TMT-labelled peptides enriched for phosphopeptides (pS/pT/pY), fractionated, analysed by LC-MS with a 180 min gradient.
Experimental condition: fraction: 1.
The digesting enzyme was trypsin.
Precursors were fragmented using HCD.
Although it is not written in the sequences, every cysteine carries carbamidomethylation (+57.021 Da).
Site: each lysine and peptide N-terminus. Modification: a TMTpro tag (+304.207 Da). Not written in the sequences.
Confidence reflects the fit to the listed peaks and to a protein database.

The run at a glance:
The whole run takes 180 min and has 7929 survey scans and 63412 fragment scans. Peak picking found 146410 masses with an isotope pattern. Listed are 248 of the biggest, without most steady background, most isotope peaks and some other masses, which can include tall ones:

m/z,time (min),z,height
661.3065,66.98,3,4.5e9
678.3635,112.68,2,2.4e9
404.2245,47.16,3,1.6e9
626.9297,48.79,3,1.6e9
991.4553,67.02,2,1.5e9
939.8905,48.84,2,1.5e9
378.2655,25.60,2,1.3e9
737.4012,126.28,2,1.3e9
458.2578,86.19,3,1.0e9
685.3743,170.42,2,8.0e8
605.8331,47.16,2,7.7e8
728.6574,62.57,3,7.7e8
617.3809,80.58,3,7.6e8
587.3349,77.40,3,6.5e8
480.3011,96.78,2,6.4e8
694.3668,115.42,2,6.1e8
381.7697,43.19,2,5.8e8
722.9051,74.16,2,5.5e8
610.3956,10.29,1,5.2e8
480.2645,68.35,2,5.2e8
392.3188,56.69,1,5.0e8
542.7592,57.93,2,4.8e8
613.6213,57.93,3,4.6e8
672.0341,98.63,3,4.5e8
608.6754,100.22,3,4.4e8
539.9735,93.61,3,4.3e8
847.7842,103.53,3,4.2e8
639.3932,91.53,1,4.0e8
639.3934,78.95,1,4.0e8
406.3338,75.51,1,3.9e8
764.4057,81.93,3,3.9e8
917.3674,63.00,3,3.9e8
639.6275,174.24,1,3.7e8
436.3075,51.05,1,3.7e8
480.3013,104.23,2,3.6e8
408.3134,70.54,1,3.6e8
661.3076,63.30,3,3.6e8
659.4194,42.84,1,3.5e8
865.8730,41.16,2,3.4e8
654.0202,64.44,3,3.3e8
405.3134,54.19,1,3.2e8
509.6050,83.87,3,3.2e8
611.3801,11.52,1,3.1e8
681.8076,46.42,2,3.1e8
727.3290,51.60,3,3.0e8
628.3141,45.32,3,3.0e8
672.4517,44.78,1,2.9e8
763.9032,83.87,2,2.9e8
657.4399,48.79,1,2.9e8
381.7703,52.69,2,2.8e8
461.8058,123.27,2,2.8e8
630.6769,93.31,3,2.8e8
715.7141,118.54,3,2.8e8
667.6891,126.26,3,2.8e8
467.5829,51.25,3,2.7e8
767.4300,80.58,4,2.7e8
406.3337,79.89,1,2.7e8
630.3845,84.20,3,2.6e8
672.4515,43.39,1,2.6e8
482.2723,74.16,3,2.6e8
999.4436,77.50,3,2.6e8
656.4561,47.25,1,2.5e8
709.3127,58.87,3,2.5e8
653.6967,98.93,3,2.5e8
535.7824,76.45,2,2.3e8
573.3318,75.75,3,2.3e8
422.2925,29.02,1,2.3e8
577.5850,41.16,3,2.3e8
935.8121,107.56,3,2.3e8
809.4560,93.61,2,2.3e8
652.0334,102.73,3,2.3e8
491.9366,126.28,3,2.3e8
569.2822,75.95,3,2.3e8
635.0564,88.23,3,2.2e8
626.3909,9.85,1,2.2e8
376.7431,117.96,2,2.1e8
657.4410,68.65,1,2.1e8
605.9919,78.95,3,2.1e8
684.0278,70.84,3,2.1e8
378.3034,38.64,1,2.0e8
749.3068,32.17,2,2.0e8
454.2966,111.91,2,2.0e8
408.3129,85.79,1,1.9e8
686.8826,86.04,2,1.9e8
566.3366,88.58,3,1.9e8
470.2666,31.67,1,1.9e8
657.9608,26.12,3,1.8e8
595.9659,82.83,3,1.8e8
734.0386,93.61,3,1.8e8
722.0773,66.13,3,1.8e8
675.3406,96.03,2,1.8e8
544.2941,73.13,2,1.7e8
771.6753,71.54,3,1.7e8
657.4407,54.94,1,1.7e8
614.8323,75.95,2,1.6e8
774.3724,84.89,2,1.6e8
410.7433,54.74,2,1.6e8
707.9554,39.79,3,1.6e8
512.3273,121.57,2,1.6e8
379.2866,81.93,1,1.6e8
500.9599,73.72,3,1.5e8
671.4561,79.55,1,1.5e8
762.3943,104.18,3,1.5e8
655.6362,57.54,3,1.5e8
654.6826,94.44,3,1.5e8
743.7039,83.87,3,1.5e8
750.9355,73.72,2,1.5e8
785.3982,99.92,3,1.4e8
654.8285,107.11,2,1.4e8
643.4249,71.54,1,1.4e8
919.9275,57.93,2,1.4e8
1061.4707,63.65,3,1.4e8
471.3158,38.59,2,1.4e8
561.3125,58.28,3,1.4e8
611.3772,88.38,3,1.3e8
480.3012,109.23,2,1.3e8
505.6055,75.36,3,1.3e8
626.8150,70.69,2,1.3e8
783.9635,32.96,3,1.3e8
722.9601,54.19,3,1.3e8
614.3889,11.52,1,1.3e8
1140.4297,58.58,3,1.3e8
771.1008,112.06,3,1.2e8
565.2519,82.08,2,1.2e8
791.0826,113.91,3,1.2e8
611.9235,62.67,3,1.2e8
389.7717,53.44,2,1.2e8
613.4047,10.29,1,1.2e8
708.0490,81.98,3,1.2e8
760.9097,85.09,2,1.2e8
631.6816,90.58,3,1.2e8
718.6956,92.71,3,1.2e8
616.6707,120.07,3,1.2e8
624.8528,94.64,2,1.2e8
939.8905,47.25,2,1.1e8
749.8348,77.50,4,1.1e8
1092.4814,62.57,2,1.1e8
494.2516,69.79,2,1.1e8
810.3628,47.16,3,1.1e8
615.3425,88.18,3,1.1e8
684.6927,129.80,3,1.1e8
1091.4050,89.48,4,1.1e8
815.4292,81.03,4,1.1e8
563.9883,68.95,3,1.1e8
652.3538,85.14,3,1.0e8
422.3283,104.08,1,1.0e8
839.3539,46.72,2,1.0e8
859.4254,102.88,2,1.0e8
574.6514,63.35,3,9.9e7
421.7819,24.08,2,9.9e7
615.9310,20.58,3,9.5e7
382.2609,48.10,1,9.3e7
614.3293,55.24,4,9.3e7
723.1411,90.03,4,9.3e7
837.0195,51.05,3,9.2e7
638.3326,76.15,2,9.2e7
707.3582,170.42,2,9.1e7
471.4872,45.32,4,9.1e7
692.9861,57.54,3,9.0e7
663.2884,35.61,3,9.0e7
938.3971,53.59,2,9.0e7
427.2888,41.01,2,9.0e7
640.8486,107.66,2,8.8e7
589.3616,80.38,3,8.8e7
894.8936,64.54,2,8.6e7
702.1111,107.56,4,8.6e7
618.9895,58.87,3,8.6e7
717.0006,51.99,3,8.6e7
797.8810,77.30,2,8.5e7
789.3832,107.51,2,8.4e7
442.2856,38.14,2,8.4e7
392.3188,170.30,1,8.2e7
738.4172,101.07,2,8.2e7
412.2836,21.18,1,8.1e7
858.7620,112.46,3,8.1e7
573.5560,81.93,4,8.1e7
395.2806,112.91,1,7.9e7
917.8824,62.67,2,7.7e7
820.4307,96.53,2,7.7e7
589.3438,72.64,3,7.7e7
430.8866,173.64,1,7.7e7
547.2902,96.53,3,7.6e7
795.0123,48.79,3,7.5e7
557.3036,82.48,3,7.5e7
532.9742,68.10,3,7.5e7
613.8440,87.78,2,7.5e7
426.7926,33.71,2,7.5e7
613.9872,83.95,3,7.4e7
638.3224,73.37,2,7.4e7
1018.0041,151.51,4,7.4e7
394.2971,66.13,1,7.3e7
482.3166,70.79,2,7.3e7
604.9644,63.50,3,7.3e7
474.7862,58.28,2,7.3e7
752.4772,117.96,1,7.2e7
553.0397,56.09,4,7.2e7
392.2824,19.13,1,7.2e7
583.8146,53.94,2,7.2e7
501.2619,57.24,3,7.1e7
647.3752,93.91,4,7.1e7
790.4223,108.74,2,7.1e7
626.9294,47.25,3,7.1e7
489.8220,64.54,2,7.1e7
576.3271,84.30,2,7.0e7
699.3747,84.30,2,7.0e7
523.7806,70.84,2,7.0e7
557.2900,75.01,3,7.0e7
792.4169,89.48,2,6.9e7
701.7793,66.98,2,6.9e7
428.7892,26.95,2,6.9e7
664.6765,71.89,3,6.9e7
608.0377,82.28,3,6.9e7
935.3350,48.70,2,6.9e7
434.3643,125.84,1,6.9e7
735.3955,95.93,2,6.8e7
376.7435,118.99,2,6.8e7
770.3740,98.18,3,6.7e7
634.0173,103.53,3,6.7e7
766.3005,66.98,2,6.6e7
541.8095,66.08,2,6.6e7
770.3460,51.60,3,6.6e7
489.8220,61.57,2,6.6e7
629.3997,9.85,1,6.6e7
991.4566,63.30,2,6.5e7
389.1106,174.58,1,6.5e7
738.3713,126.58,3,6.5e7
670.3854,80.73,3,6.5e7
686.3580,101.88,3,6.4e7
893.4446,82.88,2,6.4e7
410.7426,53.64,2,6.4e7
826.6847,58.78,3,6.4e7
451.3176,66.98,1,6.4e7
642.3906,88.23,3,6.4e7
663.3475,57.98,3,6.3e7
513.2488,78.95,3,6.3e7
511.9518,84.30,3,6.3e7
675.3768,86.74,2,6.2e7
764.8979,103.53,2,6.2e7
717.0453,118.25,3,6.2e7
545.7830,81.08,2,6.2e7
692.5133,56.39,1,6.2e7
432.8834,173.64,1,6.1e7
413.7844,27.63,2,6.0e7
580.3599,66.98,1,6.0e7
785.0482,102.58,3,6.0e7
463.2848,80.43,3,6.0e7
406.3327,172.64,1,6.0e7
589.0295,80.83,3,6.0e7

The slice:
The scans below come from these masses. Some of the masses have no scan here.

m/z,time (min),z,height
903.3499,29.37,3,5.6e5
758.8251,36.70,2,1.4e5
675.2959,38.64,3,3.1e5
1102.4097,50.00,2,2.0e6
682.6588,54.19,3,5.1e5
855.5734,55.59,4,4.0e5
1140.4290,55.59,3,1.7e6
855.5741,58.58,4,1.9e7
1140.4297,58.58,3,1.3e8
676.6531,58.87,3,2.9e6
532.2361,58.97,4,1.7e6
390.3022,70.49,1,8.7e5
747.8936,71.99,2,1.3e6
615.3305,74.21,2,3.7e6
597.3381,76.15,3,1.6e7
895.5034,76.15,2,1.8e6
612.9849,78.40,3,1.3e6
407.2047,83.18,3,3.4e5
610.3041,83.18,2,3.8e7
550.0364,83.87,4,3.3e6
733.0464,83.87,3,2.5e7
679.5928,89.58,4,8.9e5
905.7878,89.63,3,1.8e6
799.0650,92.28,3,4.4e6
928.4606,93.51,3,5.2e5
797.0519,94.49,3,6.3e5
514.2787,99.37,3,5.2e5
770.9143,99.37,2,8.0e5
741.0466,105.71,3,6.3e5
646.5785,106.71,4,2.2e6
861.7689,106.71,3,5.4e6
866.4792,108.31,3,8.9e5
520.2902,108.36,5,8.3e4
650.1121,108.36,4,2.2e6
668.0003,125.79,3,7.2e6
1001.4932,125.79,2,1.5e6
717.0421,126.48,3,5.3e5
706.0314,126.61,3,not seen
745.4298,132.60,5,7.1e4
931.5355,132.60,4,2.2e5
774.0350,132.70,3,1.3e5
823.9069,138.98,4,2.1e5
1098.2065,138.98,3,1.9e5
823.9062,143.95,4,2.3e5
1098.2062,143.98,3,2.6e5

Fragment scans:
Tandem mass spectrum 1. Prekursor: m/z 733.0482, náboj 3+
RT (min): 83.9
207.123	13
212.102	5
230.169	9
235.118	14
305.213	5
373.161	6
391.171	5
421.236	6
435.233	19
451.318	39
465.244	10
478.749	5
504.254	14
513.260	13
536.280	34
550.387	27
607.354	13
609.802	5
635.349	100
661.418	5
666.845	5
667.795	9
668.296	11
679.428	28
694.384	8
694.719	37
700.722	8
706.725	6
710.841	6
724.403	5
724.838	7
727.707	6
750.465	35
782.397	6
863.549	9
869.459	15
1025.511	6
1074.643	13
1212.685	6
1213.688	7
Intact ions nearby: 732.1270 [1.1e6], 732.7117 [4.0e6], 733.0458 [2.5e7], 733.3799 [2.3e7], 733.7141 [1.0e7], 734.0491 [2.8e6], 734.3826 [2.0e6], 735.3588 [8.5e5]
Marked peaks: int(PH-28) at 207.123; int(PN) at 212.102; int(PH) at 235.118; intact tag at 305.213; b5^2 at 435.233; y1 at 451.318; b1 at 465.244; b6^2 at 478.749; b7-98^2 at 513.260; b2 at 536.280; y2 at 550.387; a3 at 607.354; b3 at 635.349; y3-18 at 661.418; b9^2 at 667.795; b9^2+i at 668.296; y3 at 679.428; y4 at 750.465; y5 at 863.549; b5 at 869.459; b7-98 at 1025.511; y7 at 1074.643
Possible identities:
1. CAVPHSS(ph)PNLAEVK - 98%

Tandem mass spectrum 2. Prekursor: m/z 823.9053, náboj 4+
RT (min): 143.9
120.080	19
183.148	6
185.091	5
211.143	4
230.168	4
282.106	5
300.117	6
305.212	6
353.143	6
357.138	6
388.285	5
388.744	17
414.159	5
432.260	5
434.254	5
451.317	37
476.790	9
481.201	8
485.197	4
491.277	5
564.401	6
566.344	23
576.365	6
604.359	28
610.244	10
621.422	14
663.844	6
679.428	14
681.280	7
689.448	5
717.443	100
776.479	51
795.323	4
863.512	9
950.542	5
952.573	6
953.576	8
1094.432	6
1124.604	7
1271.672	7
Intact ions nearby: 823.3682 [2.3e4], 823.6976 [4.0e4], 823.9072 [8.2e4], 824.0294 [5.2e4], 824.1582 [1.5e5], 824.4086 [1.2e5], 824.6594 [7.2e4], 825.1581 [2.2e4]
Marked peaks: imm(F) at 120.080; int(LP-28) at 183.148; int(PS) at 185.091; int(LP) at 211.143; int(PSD-18) at 282.106; int(PSD) at 300.117; intact tag at 305.212; int(GPSD) at 357.138; y4^2 at 388.744; y5^2 at 432.260; b1 at 434.254; y1 at 451.317; b2 at 491.277; y2 at 566.344; a3 at 576.365; b3 at 604.359; y3 at 679.428; a4 at 689.448; b4 at 717.443; y4 at 776.479; y5 at 863.512; y6 at 950.542; y8 at 1124.604; y9 at 1271.672
Possible identities:
1. EGLLPAS(ph)DQEAGGPSDIFSSSSPLDK - 85%

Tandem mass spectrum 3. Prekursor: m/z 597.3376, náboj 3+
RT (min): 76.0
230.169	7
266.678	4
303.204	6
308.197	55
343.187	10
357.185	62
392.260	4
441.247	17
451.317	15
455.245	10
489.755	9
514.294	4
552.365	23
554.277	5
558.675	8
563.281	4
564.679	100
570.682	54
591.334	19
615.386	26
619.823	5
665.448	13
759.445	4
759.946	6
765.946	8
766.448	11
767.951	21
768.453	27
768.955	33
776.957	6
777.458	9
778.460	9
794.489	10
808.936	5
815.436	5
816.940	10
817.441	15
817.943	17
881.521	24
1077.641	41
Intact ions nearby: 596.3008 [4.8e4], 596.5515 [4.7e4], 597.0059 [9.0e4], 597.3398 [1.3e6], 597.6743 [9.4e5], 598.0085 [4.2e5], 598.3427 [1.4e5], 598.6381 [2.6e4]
Marked peaks: b2^2 at 266.678; b3-98^2 at 308.197; b3^2 at 357.185; y1 at 451.317; b5^2 at 455.245; b6-18^2 at 489.755; b7-98^2 at 514.294; y2 at 552.365; b7-18^2 at 554.277; b7^2 at 563.281; p-98^3 at 564.679; p-18^3 at 591.334; b3-98 at 615.386; b8^2 at 619.823; y3 at 665.448; y4-17 at 777.458; y4 at 794.489; y5 at 881.521; y7 at 1077.641
Possible identities:
1. ART(ph)PVSELTK - 99%

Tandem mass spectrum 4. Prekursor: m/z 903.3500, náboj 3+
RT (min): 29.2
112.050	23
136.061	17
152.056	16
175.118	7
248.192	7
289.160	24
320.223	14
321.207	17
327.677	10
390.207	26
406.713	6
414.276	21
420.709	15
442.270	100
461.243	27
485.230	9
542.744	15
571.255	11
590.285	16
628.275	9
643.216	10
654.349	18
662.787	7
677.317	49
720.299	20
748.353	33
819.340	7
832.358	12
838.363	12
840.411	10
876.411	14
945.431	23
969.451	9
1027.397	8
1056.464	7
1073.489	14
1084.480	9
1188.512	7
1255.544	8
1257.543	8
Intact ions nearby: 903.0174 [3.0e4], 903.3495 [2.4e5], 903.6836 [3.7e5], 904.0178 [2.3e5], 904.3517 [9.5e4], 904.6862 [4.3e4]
Marked peaks: y1 at 175.118; y3 at 289.160; b3^2 at 327.677; y4 at 390.207; a1 at 414.276; b5^2 at 420.709; b1 at 442.270; y5 at 461.243; b6^2 at 485.230; b7^2 at 542.744; b8^2 at 571.255; y6 at 590.285; b9^2 at 628.275; int(PDGEED) at 643.216; b3 at 654.349; b10-98^2 at 662.787; y7 at 677.317; b11-98^2 at 720.299; y8 at 748.353; b5 at 840.411; y9 at 876.411; y10-98 at 945.431; b6 at 969.451; y11-98 at 1073.489; b7 at 1084.480; y12-98 at 1188.512; b9 at 1255.544
Possible identities:
1. HPDGEEDGNS(ph)DQS(ph)QASEATGGR - 99%

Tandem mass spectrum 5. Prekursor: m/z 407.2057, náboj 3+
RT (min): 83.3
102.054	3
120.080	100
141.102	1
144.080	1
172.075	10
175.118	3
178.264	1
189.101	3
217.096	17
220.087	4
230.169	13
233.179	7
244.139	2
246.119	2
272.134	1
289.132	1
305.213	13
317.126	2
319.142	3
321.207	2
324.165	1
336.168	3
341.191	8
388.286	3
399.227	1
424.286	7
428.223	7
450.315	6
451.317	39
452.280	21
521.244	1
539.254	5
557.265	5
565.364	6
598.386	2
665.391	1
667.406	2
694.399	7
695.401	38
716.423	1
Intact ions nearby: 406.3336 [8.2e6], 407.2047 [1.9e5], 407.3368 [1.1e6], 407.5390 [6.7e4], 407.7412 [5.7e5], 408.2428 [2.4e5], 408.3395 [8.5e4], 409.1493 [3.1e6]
Marked peaks: imm(E) at 102.054; imm(F) at 120.080; y1 at 175.118; y3^2 at 220.087; y2-98 at 244.139; intact tag at 305.213; y3-98 at 341.191; a1 at 424.286; y4-98 at 428.223; b1 at 452.280; y5-98 at 557.265; b2 at 565.364; b3 at 694.399
Possible identities:
1. FLESPS(ph)R - 85%
2. FLES(ph)PSR - 10%
The peaks do not settle the modification site.

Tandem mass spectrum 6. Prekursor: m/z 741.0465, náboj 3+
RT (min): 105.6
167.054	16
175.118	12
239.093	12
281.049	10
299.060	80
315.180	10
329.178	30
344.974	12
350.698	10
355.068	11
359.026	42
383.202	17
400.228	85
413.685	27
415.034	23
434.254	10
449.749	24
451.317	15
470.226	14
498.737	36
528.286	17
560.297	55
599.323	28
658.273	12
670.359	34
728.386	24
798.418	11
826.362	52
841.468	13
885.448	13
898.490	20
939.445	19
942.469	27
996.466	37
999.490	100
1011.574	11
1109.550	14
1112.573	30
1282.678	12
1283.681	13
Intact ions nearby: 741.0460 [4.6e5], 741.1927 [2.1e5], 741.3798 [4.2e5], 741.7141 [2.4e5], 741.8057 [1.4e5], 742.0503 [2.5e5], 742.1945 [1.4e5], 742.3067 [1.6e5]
Marked peaks: y1 at 175.118; y4-17 at 383.202; y4 at 400.228; b1 at 434.254; y5 at 528.286; b3-98 at 560.297; y6 at 599.323; b3 at 658.273; y7 at 670.359; b5-98 at 728.386; y8 at 798.418; b5 at 826.362; b6-98 at 841.468; y9 at 885.448; b7-98 at 898.490; b6 at 939.445; y10 at 942.469; b7 at 996.466; y11 at 999.490; b8-98 at 1011.574; b8 at 1109.550; y12 at 1112.573; y14 at 1282.678; y14+i at 1283.681
Possible identities:
1. EGS(ph)PALGLLGGSQAAQPGAR - 95%

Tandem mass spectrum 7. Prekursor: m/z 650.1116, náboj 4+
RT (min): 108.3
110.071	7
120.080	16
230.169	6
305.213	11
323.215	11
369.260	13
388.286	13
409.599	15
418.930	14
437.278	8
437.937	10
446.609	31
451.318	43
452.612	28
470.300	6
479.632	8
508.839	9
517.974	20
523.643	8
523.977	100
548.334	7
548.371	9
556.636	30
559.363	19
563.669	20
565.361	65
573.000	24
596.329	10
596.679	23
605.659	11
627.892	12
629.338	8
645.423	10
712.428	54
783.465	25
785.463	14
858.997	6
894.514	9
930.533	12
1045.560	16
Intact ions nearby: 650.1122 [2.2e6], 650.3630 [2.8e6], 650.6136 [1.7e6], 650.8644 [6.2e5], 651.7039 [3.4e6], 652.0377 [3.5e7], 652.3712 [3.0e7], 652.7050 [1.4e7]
Marked peaks: imm(H) at 110.071; imm(F) at 120.080; intact tag at 305.213; b1^2 at 369.260; y1 at 451.318; b4-98^2 at 508.839; y2-17 at 548.334; b9^3 at 556.636; b5-98^2 at 559.363; y2 at 565.361; b10^3 at 605.659; b6-98^2 at 627.892; b11^3 at 629.338; y3 at 712.428; y4 at 783.465; b9-98^2 at 785.463; b10-98^2 at 858.997; b11-98^2 at 894.514; y5 at 930.533; y6 at 1045.560
Possible identities:
1. KPIS(ph)THTVDFAFNK - 90%

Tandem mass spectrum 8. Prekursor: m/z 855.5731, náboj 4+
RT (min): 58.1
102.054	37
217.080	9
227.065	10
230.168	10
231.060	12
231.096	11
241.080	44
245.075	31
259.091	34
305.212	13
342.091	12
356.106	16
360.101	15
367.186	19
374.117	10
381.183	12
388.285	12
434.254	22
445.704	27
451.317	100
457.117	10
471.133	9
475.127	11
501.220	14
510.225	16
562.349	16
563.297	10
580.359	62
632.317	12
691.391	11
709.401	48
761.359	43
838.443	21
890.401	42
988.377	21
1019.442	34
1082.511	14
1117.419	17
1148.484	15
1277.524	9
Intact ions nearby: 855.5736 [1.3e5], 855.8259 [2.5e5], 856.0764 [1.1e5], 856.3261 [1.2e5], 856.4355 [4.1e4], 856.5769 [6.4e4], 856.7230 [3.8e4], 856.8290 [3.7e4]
Marked peaks: imm(E) at 102.054; int(ED-28) at 217.080; int(ED-18) at 227.065; int(DD) at 231.060; int(EE-28) at 231.096; int(EE-18) at 241.080; int(ED) at 245.075; int(EE) at 259.091; intact tag at 305.212; int(EDD-18) at 342.091; int(EED-18) at 356.106; int(EDD) at 360.101; int(EED) at 374.117; b1 at 434.254; y1 at 451.317; int(DDED) at 475.127; y2-18 at 562.349; b2 at 563.297; y2 at 580.359; b3-98 at 632.317; y3-18 at 691.391; y3 at 709.401; b4-98 at 761.359; y4 at 838.443; b5-98 at 890.401; b5 at 988.377; b6-98 at 1019.442; y6 at 1082.511; b6 at 1117.419; b7-98 at 1148.484; b8-98 at 1277.524
Possible identities:
1. EES(ph)EEEEEDDEDDDEEDEEEEK - 99%

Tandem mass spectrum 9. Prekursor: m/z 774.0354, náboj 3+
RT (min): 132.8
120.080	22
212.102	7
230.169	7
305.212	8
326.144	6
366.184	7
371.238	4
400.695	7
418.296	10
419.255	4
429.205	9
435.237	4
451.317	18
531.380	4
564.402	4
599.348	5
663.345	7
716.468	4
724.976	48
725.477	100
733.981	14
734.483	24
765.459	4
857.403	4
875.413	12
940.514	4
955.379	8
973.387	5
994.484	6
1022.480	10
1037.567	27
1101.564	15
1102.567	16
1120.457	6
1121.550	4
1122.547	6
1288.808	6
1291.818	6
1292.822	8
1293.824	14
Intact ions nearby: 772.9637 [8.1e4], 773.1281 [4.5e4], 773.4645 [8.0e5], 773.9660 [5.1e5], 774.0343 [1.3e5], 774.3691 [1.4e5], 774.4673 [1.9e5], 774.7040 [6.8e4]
Marked peaks: imm(F) at 120.080; intact tag at 305.212; int(PNN) at 326.144; y3-64 at 371.238; b1 at 419.255; y3 at 435.237; y5-64 at 599.348; y5 at 663.345; b7-98 at 875.413; y8-64 at 940.514; b7-18 at 955.379; b7 at 973.387; b8-98 at 1022.480; y9-64 at 1037.567; y9 at 1101.564; y9+i at 1102.567; b8 at 1120.457; b9-98 at 1121.550; b9-98+i at 1122.547
Possible identities:
1. NAS(ph)GDSGFVPNNILDIM(ox)R - 80%

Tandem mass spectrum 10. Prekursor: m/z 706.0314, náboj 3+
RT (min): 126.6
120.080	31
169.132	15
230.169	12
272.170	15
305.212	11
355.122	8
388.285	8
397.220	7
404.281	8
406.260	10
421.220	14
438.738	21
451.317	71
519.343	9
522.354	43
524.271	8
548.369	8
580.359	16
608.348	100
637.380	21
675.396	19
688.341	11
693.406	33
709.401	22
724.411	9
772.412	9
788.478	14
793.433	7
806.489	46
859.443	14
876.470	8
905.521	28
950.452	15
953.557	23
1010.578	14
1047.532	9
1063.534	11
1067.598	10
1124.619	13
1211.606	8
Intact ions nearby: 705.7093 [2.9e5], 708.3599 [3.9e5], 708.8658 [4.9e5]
Marked peaks: imm(F) at 120.080; intact tag at 305.212; y5-98^2 at 397.220; b1 at 406.260; y1 at 451.317; b2 at 519.343; y2 at 522.354; y3 at 637.380; b4-18 at 675.396; b4 at 693.406; y4 at 724.411; b5-18 at 788.478; y5-98 at 793.433; b5 at 806.489; b6 at 953.557; b7 at 1010.578; b8 at 1067.598; b9 at 1124.619
Possible identities:
1. TISSLFGGGTS(ph)SDAK - 90%
2. TISSLFGGGTSS(ph)DAK - 5%
The peaks do not settle the modification site.

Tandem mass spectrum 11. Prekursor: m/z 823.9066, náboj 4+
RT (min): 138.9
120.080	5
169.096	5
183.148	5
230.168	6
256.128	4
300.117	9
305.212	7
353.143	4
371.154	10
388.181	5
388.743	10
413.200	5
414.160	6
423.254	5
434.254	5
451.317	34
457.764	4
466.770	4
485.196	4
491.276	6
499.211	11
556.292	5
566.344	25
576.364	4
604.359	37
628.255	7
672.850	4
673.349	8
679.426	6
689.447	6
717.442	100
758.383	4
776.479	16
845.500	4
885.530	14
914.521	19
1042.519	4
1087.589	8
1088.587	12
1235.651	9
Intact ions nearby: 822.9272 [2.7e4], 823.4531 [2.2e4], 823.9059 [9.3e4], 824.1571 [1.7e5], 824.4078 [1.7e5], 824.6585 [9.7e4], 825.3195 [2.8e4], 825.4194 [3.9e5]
Same precursor as scan 2, but 5 min earlier. A modification may sit on another residue here, which would move the fragments between the two sites. Shared peaks include scan 2's b2, b3, b4, y1, y2, y3, y4 and y4^2.
Marked peaks: imm(F) at 120.080; int(PA) at 169.096; int(PAS) at 256.128; int(PSD) at 300.117; intact tag at 305.212; int(PASD) at 371.154; y4^2 at 388.743; int(PSDI) at 413.200; y5-98^2 at 423.254; b1 at 434.254; y1 at 451.317; y6-98^2 at 466.770; b2 at 491.276; int(PASDQ) at 499.211; y2 at 566.344; a3 at 576.364; b3 at 604.359; int(PASDQE) at 628.255; y3 at 679.426; a4 at 689.447; b4 at 717.442; y4 at 776.479; y5-98 at 845.500; b6 at 885.530; b8 at 1087.589
Possible identities:
1. EGLLPASDQEAGGPSDIFSSSS(ph)PLDK - 90%

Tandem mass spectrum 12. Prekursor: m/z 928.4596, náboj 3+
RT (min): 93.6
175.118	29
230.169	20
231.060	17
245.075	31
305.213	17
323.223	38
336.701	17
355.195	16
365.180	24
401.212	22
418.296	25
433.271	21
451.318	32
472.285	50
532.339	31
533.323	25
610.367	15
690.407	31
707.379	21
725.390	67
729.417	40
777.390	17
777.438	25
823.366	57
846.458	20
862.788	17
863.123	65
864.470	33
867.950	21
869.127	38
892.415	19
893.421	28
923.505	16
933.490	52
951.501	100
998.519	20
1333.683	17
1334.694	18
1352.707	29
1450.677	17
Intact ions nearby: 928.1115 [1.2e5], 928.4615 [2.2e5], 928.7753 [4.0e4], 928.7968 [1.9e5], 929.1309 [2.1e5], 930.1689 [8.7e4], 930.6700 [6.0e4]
Marked peaks: y1 at 175.118; intact tag at 305.213; int(PSGL) at 355.195; b1 at 433.271; y4 at 472.285; b2 at 532.339; b4 at 690.407; y7-98 at 725.390; b5 at 777.438; y7 at 823.366; b6-18 at 846.458; b6 at 864.470; y18-98^2 at 867.950; a7 at 923.505; b7-18 at 933.490; b7 at 951.501; y10-98 at 998.519; b11 at 1333.683; b11+i at 1334.694; y14-98 at 1352.707; y14 at 1450.677
Possible identities:
1. QVSASSSPPSTPSGLSSVPSS(ph)PLSR - 80%
2. QVSASSSPPSTPSGLSSVPS(ph)SPLSR - 5%
The peaks do not settle the modification site.

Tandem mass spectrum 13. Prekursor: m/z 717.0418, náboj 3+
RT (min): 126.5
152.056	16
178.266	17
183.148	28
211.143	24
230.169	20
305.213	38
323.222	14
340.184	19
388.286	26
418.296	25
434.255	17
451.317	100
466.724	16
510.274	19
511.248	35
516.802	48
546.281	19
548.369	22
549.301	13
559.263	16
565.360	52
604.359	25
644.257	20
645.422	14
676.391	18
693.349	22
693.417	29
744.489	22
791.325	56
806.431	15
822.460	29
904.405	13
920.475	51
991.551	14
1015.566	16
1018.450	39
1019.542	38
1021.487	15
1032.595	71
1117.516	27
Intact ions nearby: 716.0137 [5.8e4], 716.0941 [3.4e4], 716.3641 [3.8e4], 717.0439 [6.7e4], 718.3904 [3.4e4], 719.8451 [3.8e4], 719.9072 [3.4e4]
Marked peaks: int(PL-28) at 183.148; int(PL) at 211.143; intact tag at 305.213; int(PLE) at 340.184; y1 at 451.317; y6^2 at 516.802; b3-98 at 546.281; y2 at 565.360; b3 at 644.257; y3-17 at 676.391; b4-98 at 693.349; y3 at 693.417; b4 at 791.325; b5-98 at 806.431; y4 at 822.460; b5 at 904.405; b6-98 at 920.475; y6-17 at 1015.566; b6 at 1018.450; b7-98 at 1019.542; y6 at 1032.595; b7 at 1117.516
Possible identities:
1. S(ph)GDFLNVPLEQNK - 98%

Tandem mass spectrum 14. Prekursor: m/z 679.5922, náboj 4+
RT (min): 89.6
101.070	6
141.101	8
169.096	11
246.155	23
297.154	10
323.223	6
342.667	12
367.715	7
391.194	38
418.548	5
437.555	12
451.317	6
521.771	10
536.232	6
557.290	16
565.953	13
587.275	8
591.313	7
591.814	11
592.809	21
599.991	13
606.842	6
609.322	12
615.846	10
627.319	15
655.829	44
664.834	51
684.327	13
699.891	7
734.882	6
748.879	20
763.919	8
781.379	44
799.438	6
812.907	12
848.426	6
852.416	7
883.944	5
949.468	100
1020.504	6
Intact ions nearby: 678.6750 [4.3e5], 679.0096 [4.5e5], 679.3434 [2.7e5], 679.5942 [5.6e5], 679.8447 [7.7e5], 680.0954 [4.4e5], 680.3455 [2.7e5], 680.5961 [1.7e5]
Marked peaks: imm(Q) at 101.070; int(PA-28) at 141.101; int(PA) at 169.096; y2 at 246.155; int(PAQ) at 297.154; y6^2 at 342.667; b4-98^2 at 367.715; y7^2 at 391.194; b6^2 at 521.771; int(PPPED) at 536.232; b7^2 at 557.290; y5 at 587.275; b8^2 at 592.809; b10-98^2 at 615.846; b9-18^2 at 627.319; b10-18^2 at 655.829; b10^2 at 664.834; y6 at 684.327; b12-98^2 at 699.891; b12^2 at 748.879; b13-98^2 at 763.919; y7 at 781.379; b14-98^2 at 799.438; b13^2 at 812.907; b14^2 at 848.426; y8 at 852.416; b15^2 at 883.944; y9 at 949.468; y10 at 1020.504
Possible identities:
1. RGS(ph)FPLAASGPAQAAPAPPPEDAR - 90%

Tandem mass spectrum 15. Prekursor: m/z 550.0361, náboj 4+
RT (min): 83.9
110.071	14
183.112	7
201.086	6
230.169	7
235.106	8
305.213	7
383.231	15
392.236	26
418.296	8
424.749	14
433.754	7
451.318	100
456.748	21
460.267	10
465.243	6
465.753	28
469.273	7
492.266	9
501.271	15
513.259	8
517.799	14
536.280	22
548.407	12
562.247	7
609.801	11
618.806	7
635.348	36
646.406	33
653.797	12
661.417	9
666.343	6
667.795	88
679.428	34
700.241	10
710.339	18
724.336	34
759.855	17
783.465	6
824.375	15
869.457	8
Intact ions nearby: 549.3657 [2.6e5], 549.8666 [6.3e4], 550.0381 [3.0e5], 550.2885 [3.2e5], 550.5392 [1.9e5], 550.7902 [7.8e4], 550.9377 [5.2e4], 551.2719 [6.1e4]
The same neutral mass as scan 1, in a different charge state and at about the same time. Shared peaks include scan 1's b1, b2, b3, b5, b9^2, y1 and y3.
Marked peaks: imm(H) at 110.071; int(AE) at 201.086; intact tag at 305.213; y1 at 451.318; b1 at 465.243; b7-98^2 at 513.259; b2 at 536.280; b7^2 at 562.247; b9-98^2 at 618.806; b3 at 635.348; y3-18 at 661.417; b9^2 at 667.795; y3 at 679.428; int(PHSS(ph)PN) at 700.241; b10^2 at 724.336; b11^2 at 759.855; b12^2 at 824.375; b5 at 869.457
Possible identities:
1. CAVPHSS(ph)PNLAEVK - 70%
2. CAVPHS(ph)SPNLAEVK - 25%
The peaks do not settle the modification site.

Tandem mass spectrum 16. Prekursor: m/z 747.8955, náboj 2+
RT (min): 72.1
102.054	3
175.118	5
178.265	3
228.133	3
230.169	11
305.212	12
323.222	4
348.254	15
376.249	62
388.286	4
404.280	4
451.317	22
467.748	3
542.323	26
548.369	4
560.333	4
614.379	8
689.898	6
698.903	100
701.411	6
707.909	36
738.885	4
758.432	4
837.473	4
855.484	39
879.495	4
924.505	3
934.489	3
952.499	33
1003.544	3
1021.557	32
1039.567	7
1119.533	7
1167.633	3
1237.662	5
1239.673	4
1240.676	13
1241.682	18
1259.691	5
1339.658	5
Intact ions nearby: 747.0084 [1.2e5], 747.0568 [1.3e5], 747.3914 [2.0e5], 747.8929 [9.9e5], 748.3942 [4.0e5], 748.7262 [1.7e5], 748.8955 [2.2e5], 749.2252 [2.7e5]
Marked peaks: intact tag at 305.212; a1 at 348.254; b1 at 376.249; y1 at 451.317; b3-98 at 542.323; y2 at 614.379; p-98^2 at 698.903; y3 at 701.411; p-18^2 at 738.885; y4 at 758.432; y5-18 at 837.473; y5 at 855.484; y6-98 at 924.505; y7-98 at 1021.557; y7 at 1119.533
Possible identities:
1. APS(ph)PGSYK - 99%

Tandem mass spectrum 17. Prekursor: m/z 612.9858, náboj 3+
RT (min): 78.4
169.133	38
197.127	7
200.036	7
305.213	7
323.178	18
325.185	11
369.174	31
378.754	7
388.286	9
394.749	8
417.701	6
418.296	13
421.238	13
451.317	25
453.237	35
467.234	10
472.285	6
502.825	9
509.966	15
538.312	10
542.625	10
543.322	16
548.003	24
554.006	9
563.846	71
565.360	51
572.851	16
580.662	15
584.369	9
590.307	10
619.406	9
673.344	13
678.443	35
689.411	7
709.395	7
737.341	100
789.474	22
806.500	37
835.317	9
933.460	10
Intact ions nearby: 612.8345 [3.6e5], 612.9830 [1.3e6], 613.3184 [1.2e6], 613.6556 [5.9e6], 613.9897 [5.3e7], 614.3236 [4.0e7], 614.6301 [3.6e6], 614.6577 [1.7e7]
Marked peaks: intact tag at 305.213; int(PVQ) at 325.185; y1 at 451.317; y2 at 565.360; b3-98 at 590.307; y3 at 678.443; b4-98 at 737.341; y4-17 at 789.474; y4 at 806.500; b4 at 835.317; b6-98 at 933.460
Possible identities:
1. SES(ph)M(ox)PVQLNK - 60%
2. S(ph)ESM(ox)PVQLNK - 35%
The peaks do not settle the modification site.

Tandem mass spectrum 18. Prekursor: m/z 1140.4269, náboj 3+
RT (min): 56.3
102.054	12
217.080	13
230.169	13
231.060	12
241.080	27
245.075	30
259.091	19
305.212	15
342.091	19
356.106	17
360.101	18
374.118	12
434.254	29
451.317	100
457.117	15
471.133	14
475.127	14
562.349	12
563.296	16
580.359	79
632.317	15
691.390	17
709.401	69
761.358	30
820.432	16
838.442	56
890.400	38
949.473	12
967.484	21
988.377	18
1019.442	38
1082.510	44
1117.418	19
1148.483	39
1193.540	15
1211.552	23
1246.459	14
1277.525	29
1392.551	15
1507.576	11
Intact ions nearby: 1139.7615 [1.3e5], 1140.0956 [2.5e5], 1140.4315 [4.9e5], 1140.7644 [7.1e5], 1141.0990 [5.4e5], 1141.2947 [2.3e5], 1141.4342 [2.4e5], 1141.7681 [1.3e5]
Same neutral mass as scan 8, at another charge, but 2 min earlier. Recurring here: scan 8's b2, b5, b6, y1, y2, y3, y4 and y6.
Marked peaks: imm(E) at 102.054; int(ED-28) at 217.080; int(DD) at 231.060; int(EE-18) at 241.080; int(ED) at 245.075; int(EE) at 259.091; intact tag at 305.212; int(EDD-18) at 342.091; int(EED-18) at 356.106; int(EDD) at 360.101; int(EED) at 374.118; b1 at 434.254; y1 at 451.317; int(DDED) at 475.127; y2-18 at 562.349; b2 at 563.296; y2 at 580.359; b3-98 at 632.317; y3-18 at 691.390; y3 at 709.401; b4-98 at 761.358; y4-18 at 820.432; y4 at 838.442; b5-98 at 890.400; y5-18 at 949.473; y5 at 967.484; b5 at 988.377; b6-98 at 1019.442; y6 at 1082.510; b6 at 1117.418; b7-98 at 1148.483; y7-18 at 1193.540; y7 at 1211.552; b7 at 1246.459; b8-98 at 1277.525; b9-98 at 1392.551; b10-98 at 1507.576
Possible identities:
1. EES(ph)EEEEEDDEDDDEEDEEEEK - 99%

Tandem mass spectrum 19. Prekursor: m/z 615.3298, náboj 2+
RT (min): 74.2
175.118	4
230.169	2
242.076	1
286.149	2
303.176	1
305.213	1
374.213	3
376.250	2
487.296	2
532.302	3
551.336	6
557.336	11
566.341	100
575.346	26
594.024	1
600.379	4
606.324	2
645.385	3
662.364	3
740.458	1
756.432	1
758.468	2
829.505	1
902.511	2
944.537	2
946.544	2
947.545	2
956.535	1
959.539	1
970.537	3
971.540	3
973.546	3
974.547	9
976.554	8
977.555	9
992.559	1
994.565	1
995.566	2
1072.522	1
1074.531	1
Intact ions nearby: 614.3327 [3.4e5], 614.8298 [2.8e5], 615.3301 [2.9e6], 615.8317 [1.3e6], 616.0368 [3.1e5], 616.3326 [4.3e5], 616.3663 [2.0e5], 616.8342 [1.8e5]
Marked peaks: y1 at 175.118; y2-17 at 286.149; y2 at 303.176; intact tag at 305.213; y3 at 374.213; b1 at 376.250; y4 at 487.296; b3-98 at 532.302; p-98^2 at 566.341; y5 at 600.379; p-18^2 at 606.324; b4-98 at 645.385; y7-98 at 756.432; b5-98 at 758.468; b6-98 at 829.505
Possible identities:
1. ASS(ph)LLAQR - 60%
2. AS(ph)SLLAQR - 35%
The peaks do not settle the modification site.

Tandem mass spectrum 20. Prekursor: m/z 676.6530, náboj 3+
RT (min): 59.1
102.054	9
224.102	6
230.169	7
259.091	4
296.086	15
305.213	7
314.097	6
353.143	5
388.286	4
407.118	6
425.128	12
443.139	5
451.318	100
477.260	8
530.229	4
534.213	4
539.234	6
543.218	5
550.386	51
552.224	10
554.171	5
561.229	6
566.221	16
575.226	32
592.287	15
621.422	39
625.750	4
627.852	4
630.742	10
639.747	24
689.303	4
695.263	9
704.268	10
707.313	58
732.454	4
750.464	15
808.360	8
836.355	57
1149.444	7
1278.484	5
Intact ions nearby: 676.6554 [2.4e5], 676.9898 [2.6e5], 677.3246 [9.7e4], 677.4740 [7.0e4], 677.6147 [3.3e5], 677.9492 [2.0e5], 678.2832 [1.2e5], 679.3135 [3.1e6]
Marked peaks: imm(E) at 102.054; int(EE) at 259.091; int(ES(-h2o)D-18) at 296.086; intact tag at 305.213; int(ES(-h2o)D) at 314.097; int(DEES(-h2o)) at 443.139; y1 at 451.318; b2 at 477.260; y2 at 550.386; b3 at 592.287; y3 at 621.422; b4-18 at 689.303; b4 at 707.313; y4-18 at 732.454; y4 at 750.464; a5 at 808.360; b5 at 836.355; b8 at 1149.444; b9 at 1278.484
Possible identities:
1. GDDDEES(-h2o)DEEAVK - 80%
2. GDDDEESD(-h2o)EEAVK - 10%
The peaks do not settle the modification site.

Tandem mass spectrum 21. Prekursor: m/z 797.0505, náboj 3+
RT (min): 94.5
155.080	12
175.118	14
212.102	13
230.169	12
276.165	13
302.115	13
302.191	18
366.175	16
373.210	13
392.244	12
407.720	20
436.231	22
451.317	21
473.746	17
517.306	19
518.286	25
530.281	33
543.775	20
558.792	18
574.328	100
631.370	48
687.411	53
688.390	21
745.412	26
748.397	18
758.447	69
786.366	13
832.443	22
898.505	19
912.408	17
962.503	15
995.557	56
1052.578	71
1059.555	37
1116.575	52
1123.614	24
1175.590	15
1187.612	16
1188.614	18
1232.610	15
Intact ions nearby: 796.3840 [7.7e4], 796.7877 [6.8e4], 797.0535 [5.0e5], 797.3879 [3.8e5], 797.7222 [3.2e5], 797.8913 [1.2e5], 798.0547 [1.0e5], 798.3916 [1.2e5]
Marked peaks: int(GP) at 155.080; y1 at 175.118; int(GPG) at 212.102; y2 at 276.165; int(PGM(ox)) at 302.115; b1 at 392.244; y5 at 517.306; b3-98 at 518.286; y11^2 at 530.281; y12^2 at 558.792; y6 at 574.328; b4-98 at 631.370; y7 at 687.411; b5-98 at 688.390; b6-98 at 745.412; y8 at 758.447; b5 at 786.366; b7-98 at 832.443; y10-64 at 898.505; b7-18 at 912.408; y10 at 962.503; y11-64 at 995.557; y12-64 at 1052.578; y11 at 1059.555; y12 at 1116.575; y13-64 at 1123.614; b12-98 at 1175.590; y13 at 1187.612; y13+i at 1188.614; b13-98 at 1232.610
Possible identities:
1. SGS(ph)LGGSGGGTAGPGM(ox)ALGGALTR - 90%
2. S(ph)GSLGGSGGGTAGPGM(ox)ALGGALTR - 5%
The peaks do not settle the modification site.

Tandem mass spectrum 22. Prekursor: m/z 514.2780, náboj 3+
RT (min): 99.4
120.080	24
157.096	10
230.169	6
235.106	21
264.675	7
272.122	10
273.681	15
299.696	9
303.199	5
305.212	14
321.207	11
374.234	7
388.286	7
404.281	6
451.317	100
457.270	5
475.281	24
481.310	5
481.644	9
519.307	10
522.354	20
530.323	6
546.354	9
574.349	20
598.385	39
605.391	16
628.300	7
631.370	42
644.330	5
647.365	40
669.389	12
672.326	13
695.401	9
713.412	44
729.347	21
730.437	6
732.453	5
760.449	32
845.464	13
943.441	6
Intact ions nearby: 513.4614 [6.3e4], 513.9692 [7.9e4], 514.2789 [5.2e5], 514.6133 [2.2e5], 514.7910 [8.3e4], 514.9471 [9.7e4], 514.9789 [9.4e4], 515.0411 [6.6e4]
Marked peaks: imm(F) at 120.080; int(VG) at 157.096; int(GVD) at 272.122; y2^2 at 299.696; intact tag at 305.212; y1 at 451.317; b2-98 at 475.281; b3-98 at 574.349; y2 at 598.385; b4-98 at 631.370; a3 at 644.330; b3 at 672.326; y3-18 at 695.401; y3 at 713.412; b4 at 729.347; b5-98 at 730.437; b6-98 at 845.464; b6 at 943.441
Possible identities:
1. S(ph)TVGVDFK - 85%
2. ST(ph)VGVDFK - 10%
The peaks do not settle the modification site.

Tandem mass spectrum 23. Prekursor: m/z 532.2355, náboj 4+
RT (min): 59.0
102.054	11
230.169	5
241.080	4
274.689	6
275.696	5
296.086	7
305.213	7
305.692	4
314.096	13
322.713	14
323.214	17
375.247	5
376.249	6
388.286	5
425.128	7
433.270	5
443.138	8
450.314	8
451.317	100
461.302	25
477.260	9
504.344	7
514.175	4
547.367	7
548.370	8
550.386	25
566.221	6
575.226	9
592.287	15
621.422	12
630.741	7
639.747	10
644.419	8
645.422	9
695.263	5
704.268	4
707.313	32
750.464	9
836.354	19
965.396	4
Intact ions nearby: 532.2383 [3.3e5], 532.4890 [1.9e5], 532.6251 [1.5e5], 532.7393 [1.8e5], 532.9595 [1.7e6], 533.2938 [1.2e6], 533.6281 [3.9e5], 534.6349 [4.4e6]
Marked peaks: imm(E) at 102.054; y2^2 at 275.696; intact tag at 305.213; y1 at 451.317; b2 at 477.260; y2 at 550.386; b3 at 592.287; y3 at 621.422; b4 at 707.313; y4 at 750.464; b5 at 836.354; b6 at 965.396
Possible identities:
1. GDDDEES(ph)DEEAVK - 99%

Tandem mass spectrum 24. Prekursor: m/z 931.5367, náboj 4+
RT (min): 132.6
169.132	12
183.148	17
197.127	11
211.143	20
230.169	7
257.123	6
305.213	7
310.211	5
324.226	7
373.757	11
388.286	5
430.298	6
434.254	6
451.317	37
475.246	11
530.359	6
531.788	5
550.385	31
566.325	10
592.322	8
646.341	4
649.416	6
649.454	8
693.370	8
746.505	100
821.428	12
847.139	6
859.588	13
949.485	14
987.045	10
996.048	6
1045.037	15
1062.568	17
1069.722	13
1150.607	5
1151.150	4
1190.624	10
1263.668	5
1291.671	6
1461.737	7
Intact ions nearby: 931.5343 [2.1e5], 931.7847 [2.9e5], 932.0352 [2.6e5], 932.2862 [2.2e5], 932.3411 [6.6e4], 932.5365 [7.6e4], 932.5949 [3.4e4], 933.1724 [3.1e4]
Marked peaks: int(PV-28) at 169.132; int(PL-28) at 183.148; int(PV) at 197.127; int(PL) at 211.143; int(QQ) at 257.123; intact tag at 305.213; int(PLV) at 310.211; int(PIL) at 324.226; y4^2 at 373.757; y5^2 at 430.298; b1 at 434.254; y1 at 451.317; int(PK) at 530.359; y2 at 550.385; int(PLVQQ) at 566.325; b3 at 592.322; y3 at 649.454; b4 at 693.370; y4 at 746.505; b5 at 821.428; y5 at 859.588; b6 at 949.485; b13-98^2 at 996.048; b13^2 at 1045.037; b7 at 1062.568; y7 at 1069.722; b8 at 1190.624; b17^2 at 1263.668; b9 at 1291.671; b11-98 at 1461.737
Possible identities:
1. EGTTQQLQTTS(ph)PKPLVQQPILPVVK - 90%
2. EGTTQQLQTT(ph)SPKPLVQQPILPVVK - 10%
The peaks do not settle the modification site.

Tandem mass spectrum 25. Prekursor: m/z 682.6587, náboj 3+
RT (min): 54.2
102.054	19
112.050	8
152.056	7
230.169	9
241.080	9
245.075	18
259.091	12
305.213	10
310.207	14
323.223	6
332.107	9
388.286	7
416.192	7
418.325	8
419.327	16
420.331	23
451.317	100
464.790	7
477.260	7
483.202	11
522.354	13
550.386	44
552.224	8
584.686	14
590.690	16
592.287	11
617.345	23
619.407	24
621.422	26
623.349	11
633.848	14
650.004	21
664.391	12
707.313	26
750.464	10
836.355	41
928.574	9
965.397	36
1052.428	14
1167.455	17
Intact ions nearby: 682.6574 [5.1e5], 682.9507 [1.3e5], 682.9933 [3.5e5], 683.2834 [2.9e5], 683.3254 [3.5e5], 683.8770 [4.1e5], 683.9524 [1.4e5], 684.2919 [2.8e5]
Against scan 23, this peptide measures about 79.96 Da lighter. Recurring here: that scan's b3, b4, b5, b6, y1, y2, y3 and y4.
Marked peaks: imm(E) at 102.054; int(EE-18) at 241.080; int(DE) at 245.075; int(EE) at 259.091; intact tag at 305.213; int(ESD) at 332.107; y1 at 451.317; b2 at 477.260; y2 at 550.386; b3 at 592.287; y3 at 621.422; b4 at 707.313; y4 at 750.464; b5 at 836.355; b6 at 965.397; b7 at 1052.428; b8 at 1167.455
Possible identities:
1. GDDDEESDEEAVK - 99%

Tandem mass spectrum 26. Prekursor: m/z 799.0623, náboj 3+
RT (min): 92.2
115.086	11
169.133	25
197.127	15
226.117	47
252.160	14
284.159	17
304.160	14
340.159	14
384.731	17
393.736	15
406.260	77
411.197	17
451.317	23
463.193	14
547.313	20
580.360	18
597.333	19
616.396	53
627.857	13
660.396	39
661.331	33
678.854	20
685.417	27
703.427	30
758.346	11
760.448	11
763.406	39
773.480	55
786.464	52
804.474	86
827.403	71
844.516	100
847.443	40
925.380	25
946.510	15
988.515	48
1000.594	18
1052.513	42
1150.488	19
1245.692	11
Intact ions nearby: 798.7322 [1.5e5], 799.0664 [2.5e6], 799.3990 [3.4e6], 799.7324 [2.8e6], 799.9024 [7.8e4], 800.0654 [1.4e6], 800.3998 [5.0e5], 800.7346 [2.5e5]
Marked peaks: int(PV-28) at 169.133; int(PV) at 197.127; int(PQ) at 226.117; int(PVS) at 284.159; y2 at 304.160; b1 at 406.260; y7^2 at 463.193; y5-64 at 597.333; b3 at 616.396; y5 at 661.331; b4-18 at 685.417; b4 at 703.427; b5-18 at 786.464; b5 at 804.474; y7-98 at 827.403; y7 at 925.380; b7 at 1000.594; y9-98 at 1052.513; y9 at 1150.488; b10 at 1245.692
Possible identities:
1. TPISTPVSGTPQPS(ph)PM(ox)IER - 98%

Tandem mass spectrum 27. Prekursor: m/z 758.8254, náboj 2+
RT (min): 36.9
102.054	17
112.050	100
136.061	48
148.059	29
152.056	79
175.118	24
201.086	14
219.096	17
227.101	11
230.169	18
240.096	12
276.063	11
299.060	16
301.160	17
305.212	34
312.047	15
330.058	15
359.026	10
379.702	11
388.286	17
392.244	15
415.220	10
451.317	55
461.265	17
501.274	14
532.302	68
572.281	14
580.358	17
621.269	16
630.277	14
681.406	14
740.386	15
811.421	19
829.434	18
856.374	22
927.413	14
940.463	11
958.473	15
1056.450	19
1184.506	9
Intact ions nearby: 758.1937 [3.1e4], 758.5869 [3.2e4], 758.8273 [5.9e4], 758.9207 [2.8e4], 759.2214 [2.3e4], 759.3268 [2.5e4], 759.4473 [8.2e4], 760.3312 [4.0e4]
Marked peaks: imm(E) at 102.054; y1 at 148.059; y2-18 at 201.086; y2 at 219.096; intact tag at 305.212; b1 at 392.244; b2-98 at 461.265; b3-98 at 532.302; b3 at 630.277; b6-98 at 829.434; b5 at 856.374; b6 at 927.413; b7-98 at 958.473; b7 at 1056.450; b8 at 1184.506
Possible identities:
1. SS(ph)APEAEQGGAE - 98%

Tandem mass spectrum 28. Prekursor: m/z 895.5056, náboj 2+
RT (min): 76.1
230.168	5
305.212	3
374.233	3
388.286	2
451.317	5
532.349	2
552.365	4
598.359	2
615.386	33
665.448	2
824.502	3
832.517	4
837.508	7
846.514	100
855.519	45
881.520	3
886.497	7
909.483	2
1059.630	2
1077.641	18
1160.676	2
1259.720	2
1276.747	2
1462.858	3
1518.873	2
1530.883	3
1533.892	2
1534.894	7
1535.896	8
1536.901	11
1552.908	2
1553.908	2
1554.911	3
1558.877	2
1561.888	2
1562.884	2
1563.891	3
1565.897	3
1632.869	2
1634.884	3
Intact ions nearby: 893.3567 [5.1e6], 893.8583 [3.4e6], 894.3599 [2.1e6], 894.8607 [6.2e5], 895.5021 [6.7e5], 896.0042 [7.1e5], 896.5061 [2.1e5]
The same neutral mass as scan 3, in a different charge state and at about the same time. The peaks in common include scan 3's y1, y2, y3, y5 and y7.
Marked peaks: intact tag at 305.212; y1 at 451.317; b2 at 532.349; y2 at 552.365; b3-98 at 615.386; y3 at 665.448; p-98^2 at 846.514; y5 at 881.520; p-18^2 at 886.497; b5 at 909.483; y7-18 at 1059.630; y7 at 1077.641; y8-98 at 1160.676
Possible identities:
1. ART(ph)PVSELTK - 99%

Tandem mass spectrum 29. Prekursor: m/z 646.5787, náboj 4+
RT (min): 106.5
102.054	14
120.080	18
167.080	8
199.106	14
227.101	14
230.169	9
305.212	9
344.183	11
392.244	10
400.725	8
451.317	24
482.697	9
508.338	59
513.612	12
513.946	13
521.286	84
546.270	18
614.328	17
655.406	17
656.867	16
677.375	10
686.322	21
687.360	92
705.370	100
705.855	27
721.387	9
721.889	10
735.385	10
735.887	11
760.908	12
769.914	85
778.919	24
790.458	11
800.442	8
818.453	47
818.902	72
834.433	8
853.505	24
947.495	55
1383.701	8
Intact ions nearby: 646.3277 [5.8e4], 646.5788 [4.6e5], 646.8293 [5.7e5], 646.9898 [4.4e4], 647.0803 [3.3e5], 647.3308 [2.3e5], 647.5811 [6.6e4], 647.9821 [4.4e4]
Marked peaks: imm(E) at 102.054; imm(F) at 120.080; int(PT) at 199.106; int(EP) at 227.101; intact tag at 305.212; b1 at 392.244; y1 at 451.317; y2 at 508.338; b2 at 521.286; y11^3 at 546.270; y3 at 655.406; y9-98^2 at 656.867; a4 at 677.375; b4-18 at 687.360; b4 at 705.370; y9^2 at 705.855; y10-98^2 at 721.387; y10-98^2+i at 721.889; y11-98^2 at 769.914; a5 at 790.458; b5-18 at 800.442; b5 at 818.453; y11^2 at 818.902; y12-98^2 at 834.433; y5 at 853.505; b6 at 947.495
Possible identities:
1. SEPSLEPESFRS(ph)PTFGK - 90%
2. SEPSLEPES(ph)FRSPTFGK - 10%
The peaks do not settle the modification site.

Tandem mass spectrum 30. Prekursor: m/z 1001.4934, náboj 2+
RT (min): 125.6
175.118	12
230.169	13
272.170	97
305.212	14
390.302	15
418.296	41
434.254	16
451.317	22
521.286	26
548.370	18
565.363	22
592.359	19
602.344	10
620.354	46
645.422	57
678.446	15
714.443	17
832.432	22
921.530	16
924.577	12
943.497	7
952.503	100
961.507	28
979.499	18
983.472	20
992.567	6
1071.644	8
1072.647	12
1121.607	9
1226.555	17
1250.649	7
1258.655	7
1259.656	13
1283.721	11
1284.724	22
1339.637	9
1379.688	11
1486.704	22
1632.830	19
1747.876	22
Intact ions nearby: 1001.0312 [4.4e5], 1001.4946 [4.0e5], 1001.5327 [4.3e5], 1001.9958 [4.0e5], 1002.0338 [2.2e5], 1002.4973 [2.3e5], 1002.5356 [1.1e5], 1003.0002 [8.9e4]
Marked peaks: y1 at 175.118; y2 at 272.170; intact tag at 305.212; a1 at 390.302; b1 at 418.296; b2 at 565.363; b3 at 678.446; b6 at 921.530; p-98^2 at 952.503; y9-98 at 983.472; b7 at 992.567; b8 at 1121.607; y12-98 at 1226.555; b9 at 1250.649; y13-98 at 1339.637; b10 at 1379.688; y14-98 at 1486.704; b13-98 at 1632.830
Possible identities:
1. IFLGADAEEEIGT(ph)PR - 98%

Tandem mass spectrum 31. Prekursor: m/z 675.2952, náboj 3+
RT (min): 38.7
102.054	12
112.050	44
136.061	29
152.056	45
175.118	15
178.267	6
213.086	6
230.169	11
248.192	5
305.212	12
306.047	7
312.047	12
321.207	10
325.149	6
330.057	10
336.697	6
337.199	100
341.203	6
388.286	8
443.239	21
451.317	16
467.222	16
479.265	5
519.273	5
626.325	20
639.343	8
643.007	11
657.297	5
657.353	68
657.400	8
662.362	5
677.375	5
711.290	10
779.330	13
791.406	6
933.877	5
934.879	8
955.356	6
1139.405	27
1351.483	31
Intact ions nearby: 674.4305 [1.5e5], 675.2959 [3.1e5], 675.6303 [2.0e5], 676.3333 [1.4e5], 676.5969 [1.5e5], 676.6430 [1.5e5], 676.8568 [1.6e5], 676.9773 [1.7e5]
Marked peaks: imm(E) at 102.054; y1 at 175.118; intact tag at 305.212; b3^2 at 337.199; b5^2 at 443.239; y3 at 467.222; b9^2 at 657.297; y5 at 711.290; b11^2 at 779.330; y7 at 955.356; y9 at 1139.405; y11 at 1351.483
Possible identities:
1. RPDPDS(-h2o)DEDEDYER - 35%

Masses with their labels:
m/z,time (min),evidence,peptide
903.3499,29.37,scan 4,HPDGEEDGNS(ph)DQS(ph)QASEATGGR
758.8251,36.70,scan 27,SS(ph)APEAEQGGAE
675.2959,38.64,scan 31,RPDPDS(-h2o)DEDEDYER (only a guess)
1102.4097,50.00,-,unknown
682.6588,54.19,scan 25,GDDDEESDEEAVK
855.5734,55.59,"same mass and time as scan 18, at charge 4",EES(ph)EEEEEDDEDDDEEDEEEEK
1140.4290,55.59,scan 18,EES(ph)EEEEEDDEDDDEEDEEEEK
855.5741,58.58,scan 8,EES(ph)EEEEEDDEDDDEEDEEEEK
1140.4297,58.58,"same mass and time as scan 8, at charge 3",EES(ph)EEEEEDDEDDDEEDEEEEK
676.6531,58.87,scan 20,GDDDEES(-h2o)DEEAVK (site uncertain)
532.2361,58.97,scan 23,GDDDEES(ph)DEEAVK
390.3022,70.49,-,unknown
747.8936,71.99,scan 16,APS(ph)PGSYK
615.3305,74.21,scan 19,ASS(ph)LLAQR (site uncertain)
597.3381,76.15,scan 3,ART(ph)PVSELTK
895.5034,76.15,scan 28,ART(ph)PVSELTK
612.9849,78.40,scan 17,SES(ph)M(ox)PVQLNK (site uncertain)
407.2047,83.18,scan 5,FLESPS(ph)R (site uncertain)
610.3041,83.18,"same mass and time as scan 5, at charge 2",FLESPS(ph)R (site uncertain)
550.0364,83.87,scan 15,CAVPHSS(ph)PNLAEVK (site uncertain)
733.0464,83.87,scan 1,CAVPHSS(ph)PNLAEVK
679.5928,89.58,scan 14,RGS(ph)FPLAASGPAQAAPAPPPEDAR
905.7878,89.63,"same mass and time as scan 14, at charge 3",RGS(ph)FPLAASGPAQAAPAPPPEDAR
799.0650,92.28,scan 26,TPISTPVSGTPQPS(ph)PM(ox)IER
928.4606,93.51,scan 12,QVSASSSPPSTPSGLSSVPSS(ph)PLSR (site uncertain)
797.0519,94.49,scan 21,SGS(ph)LGGSGGGTAGPGM(ox)ALGGALTR (site uncertain)
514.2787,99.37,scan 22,S(ph)TVGVDFK (site uncertain)
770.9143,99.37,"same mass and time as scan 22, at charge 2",S(ph)TVGVDFK (site uncertain)
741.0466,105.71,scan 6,EGS(ph)PALGLLGGSQAAQPGAR
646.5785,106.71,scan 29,SEPSLEPESFRS(ph)PTFGK (site uncertain)
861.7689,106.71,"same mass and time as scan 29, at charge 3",SEPSLEPESFRS(ph)PTFGK (site uncertain)
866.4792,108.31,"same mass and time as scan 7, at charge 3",KPIS(ph)THTVDFAFNK
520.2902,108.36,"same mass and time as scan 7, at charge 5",KPIS(ph)THTVDFAFNK
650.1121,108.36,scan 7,KPIS(ph)THTVDFAFNK
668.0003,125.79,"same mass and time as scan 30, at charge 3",IFLGADAEEEIGT(ph)PR
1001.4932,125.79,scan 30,IFLGADAEEEIGT(ph)PR
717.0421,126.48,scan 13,S(ph)GDFLNVPLEQNK
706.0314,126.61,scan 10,TISSLFGGGTS(ph)SDAK (site uncertain)
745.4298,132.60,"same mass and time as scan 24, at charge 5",EGTTQQLQTTS(ph)PKPLVQQPILPVVK (site uncertain)
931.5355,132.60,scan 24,EGTTQQLQTTS(ph)PKPLVQQPILPVVK (site uncertain)
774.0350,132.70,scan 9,NAS(ph)GDSGFVPNNILDIM(ox)R (uncertain)
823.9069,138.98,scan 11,EGLLPASDQEAGGPSDIFSSSS(ph)PLDK
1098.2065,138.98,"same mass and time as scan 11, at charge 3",EGLLPASDQEAGGPSDIFSSSS(ph)PLDK
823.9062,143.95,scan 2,EGLLPAS(ph)DQEAGGPSDIFSSSSPLDK
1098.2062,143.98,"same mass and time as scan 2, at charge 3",EGLLPAS(ph)DQEAGGPSDIFSSSSPLDK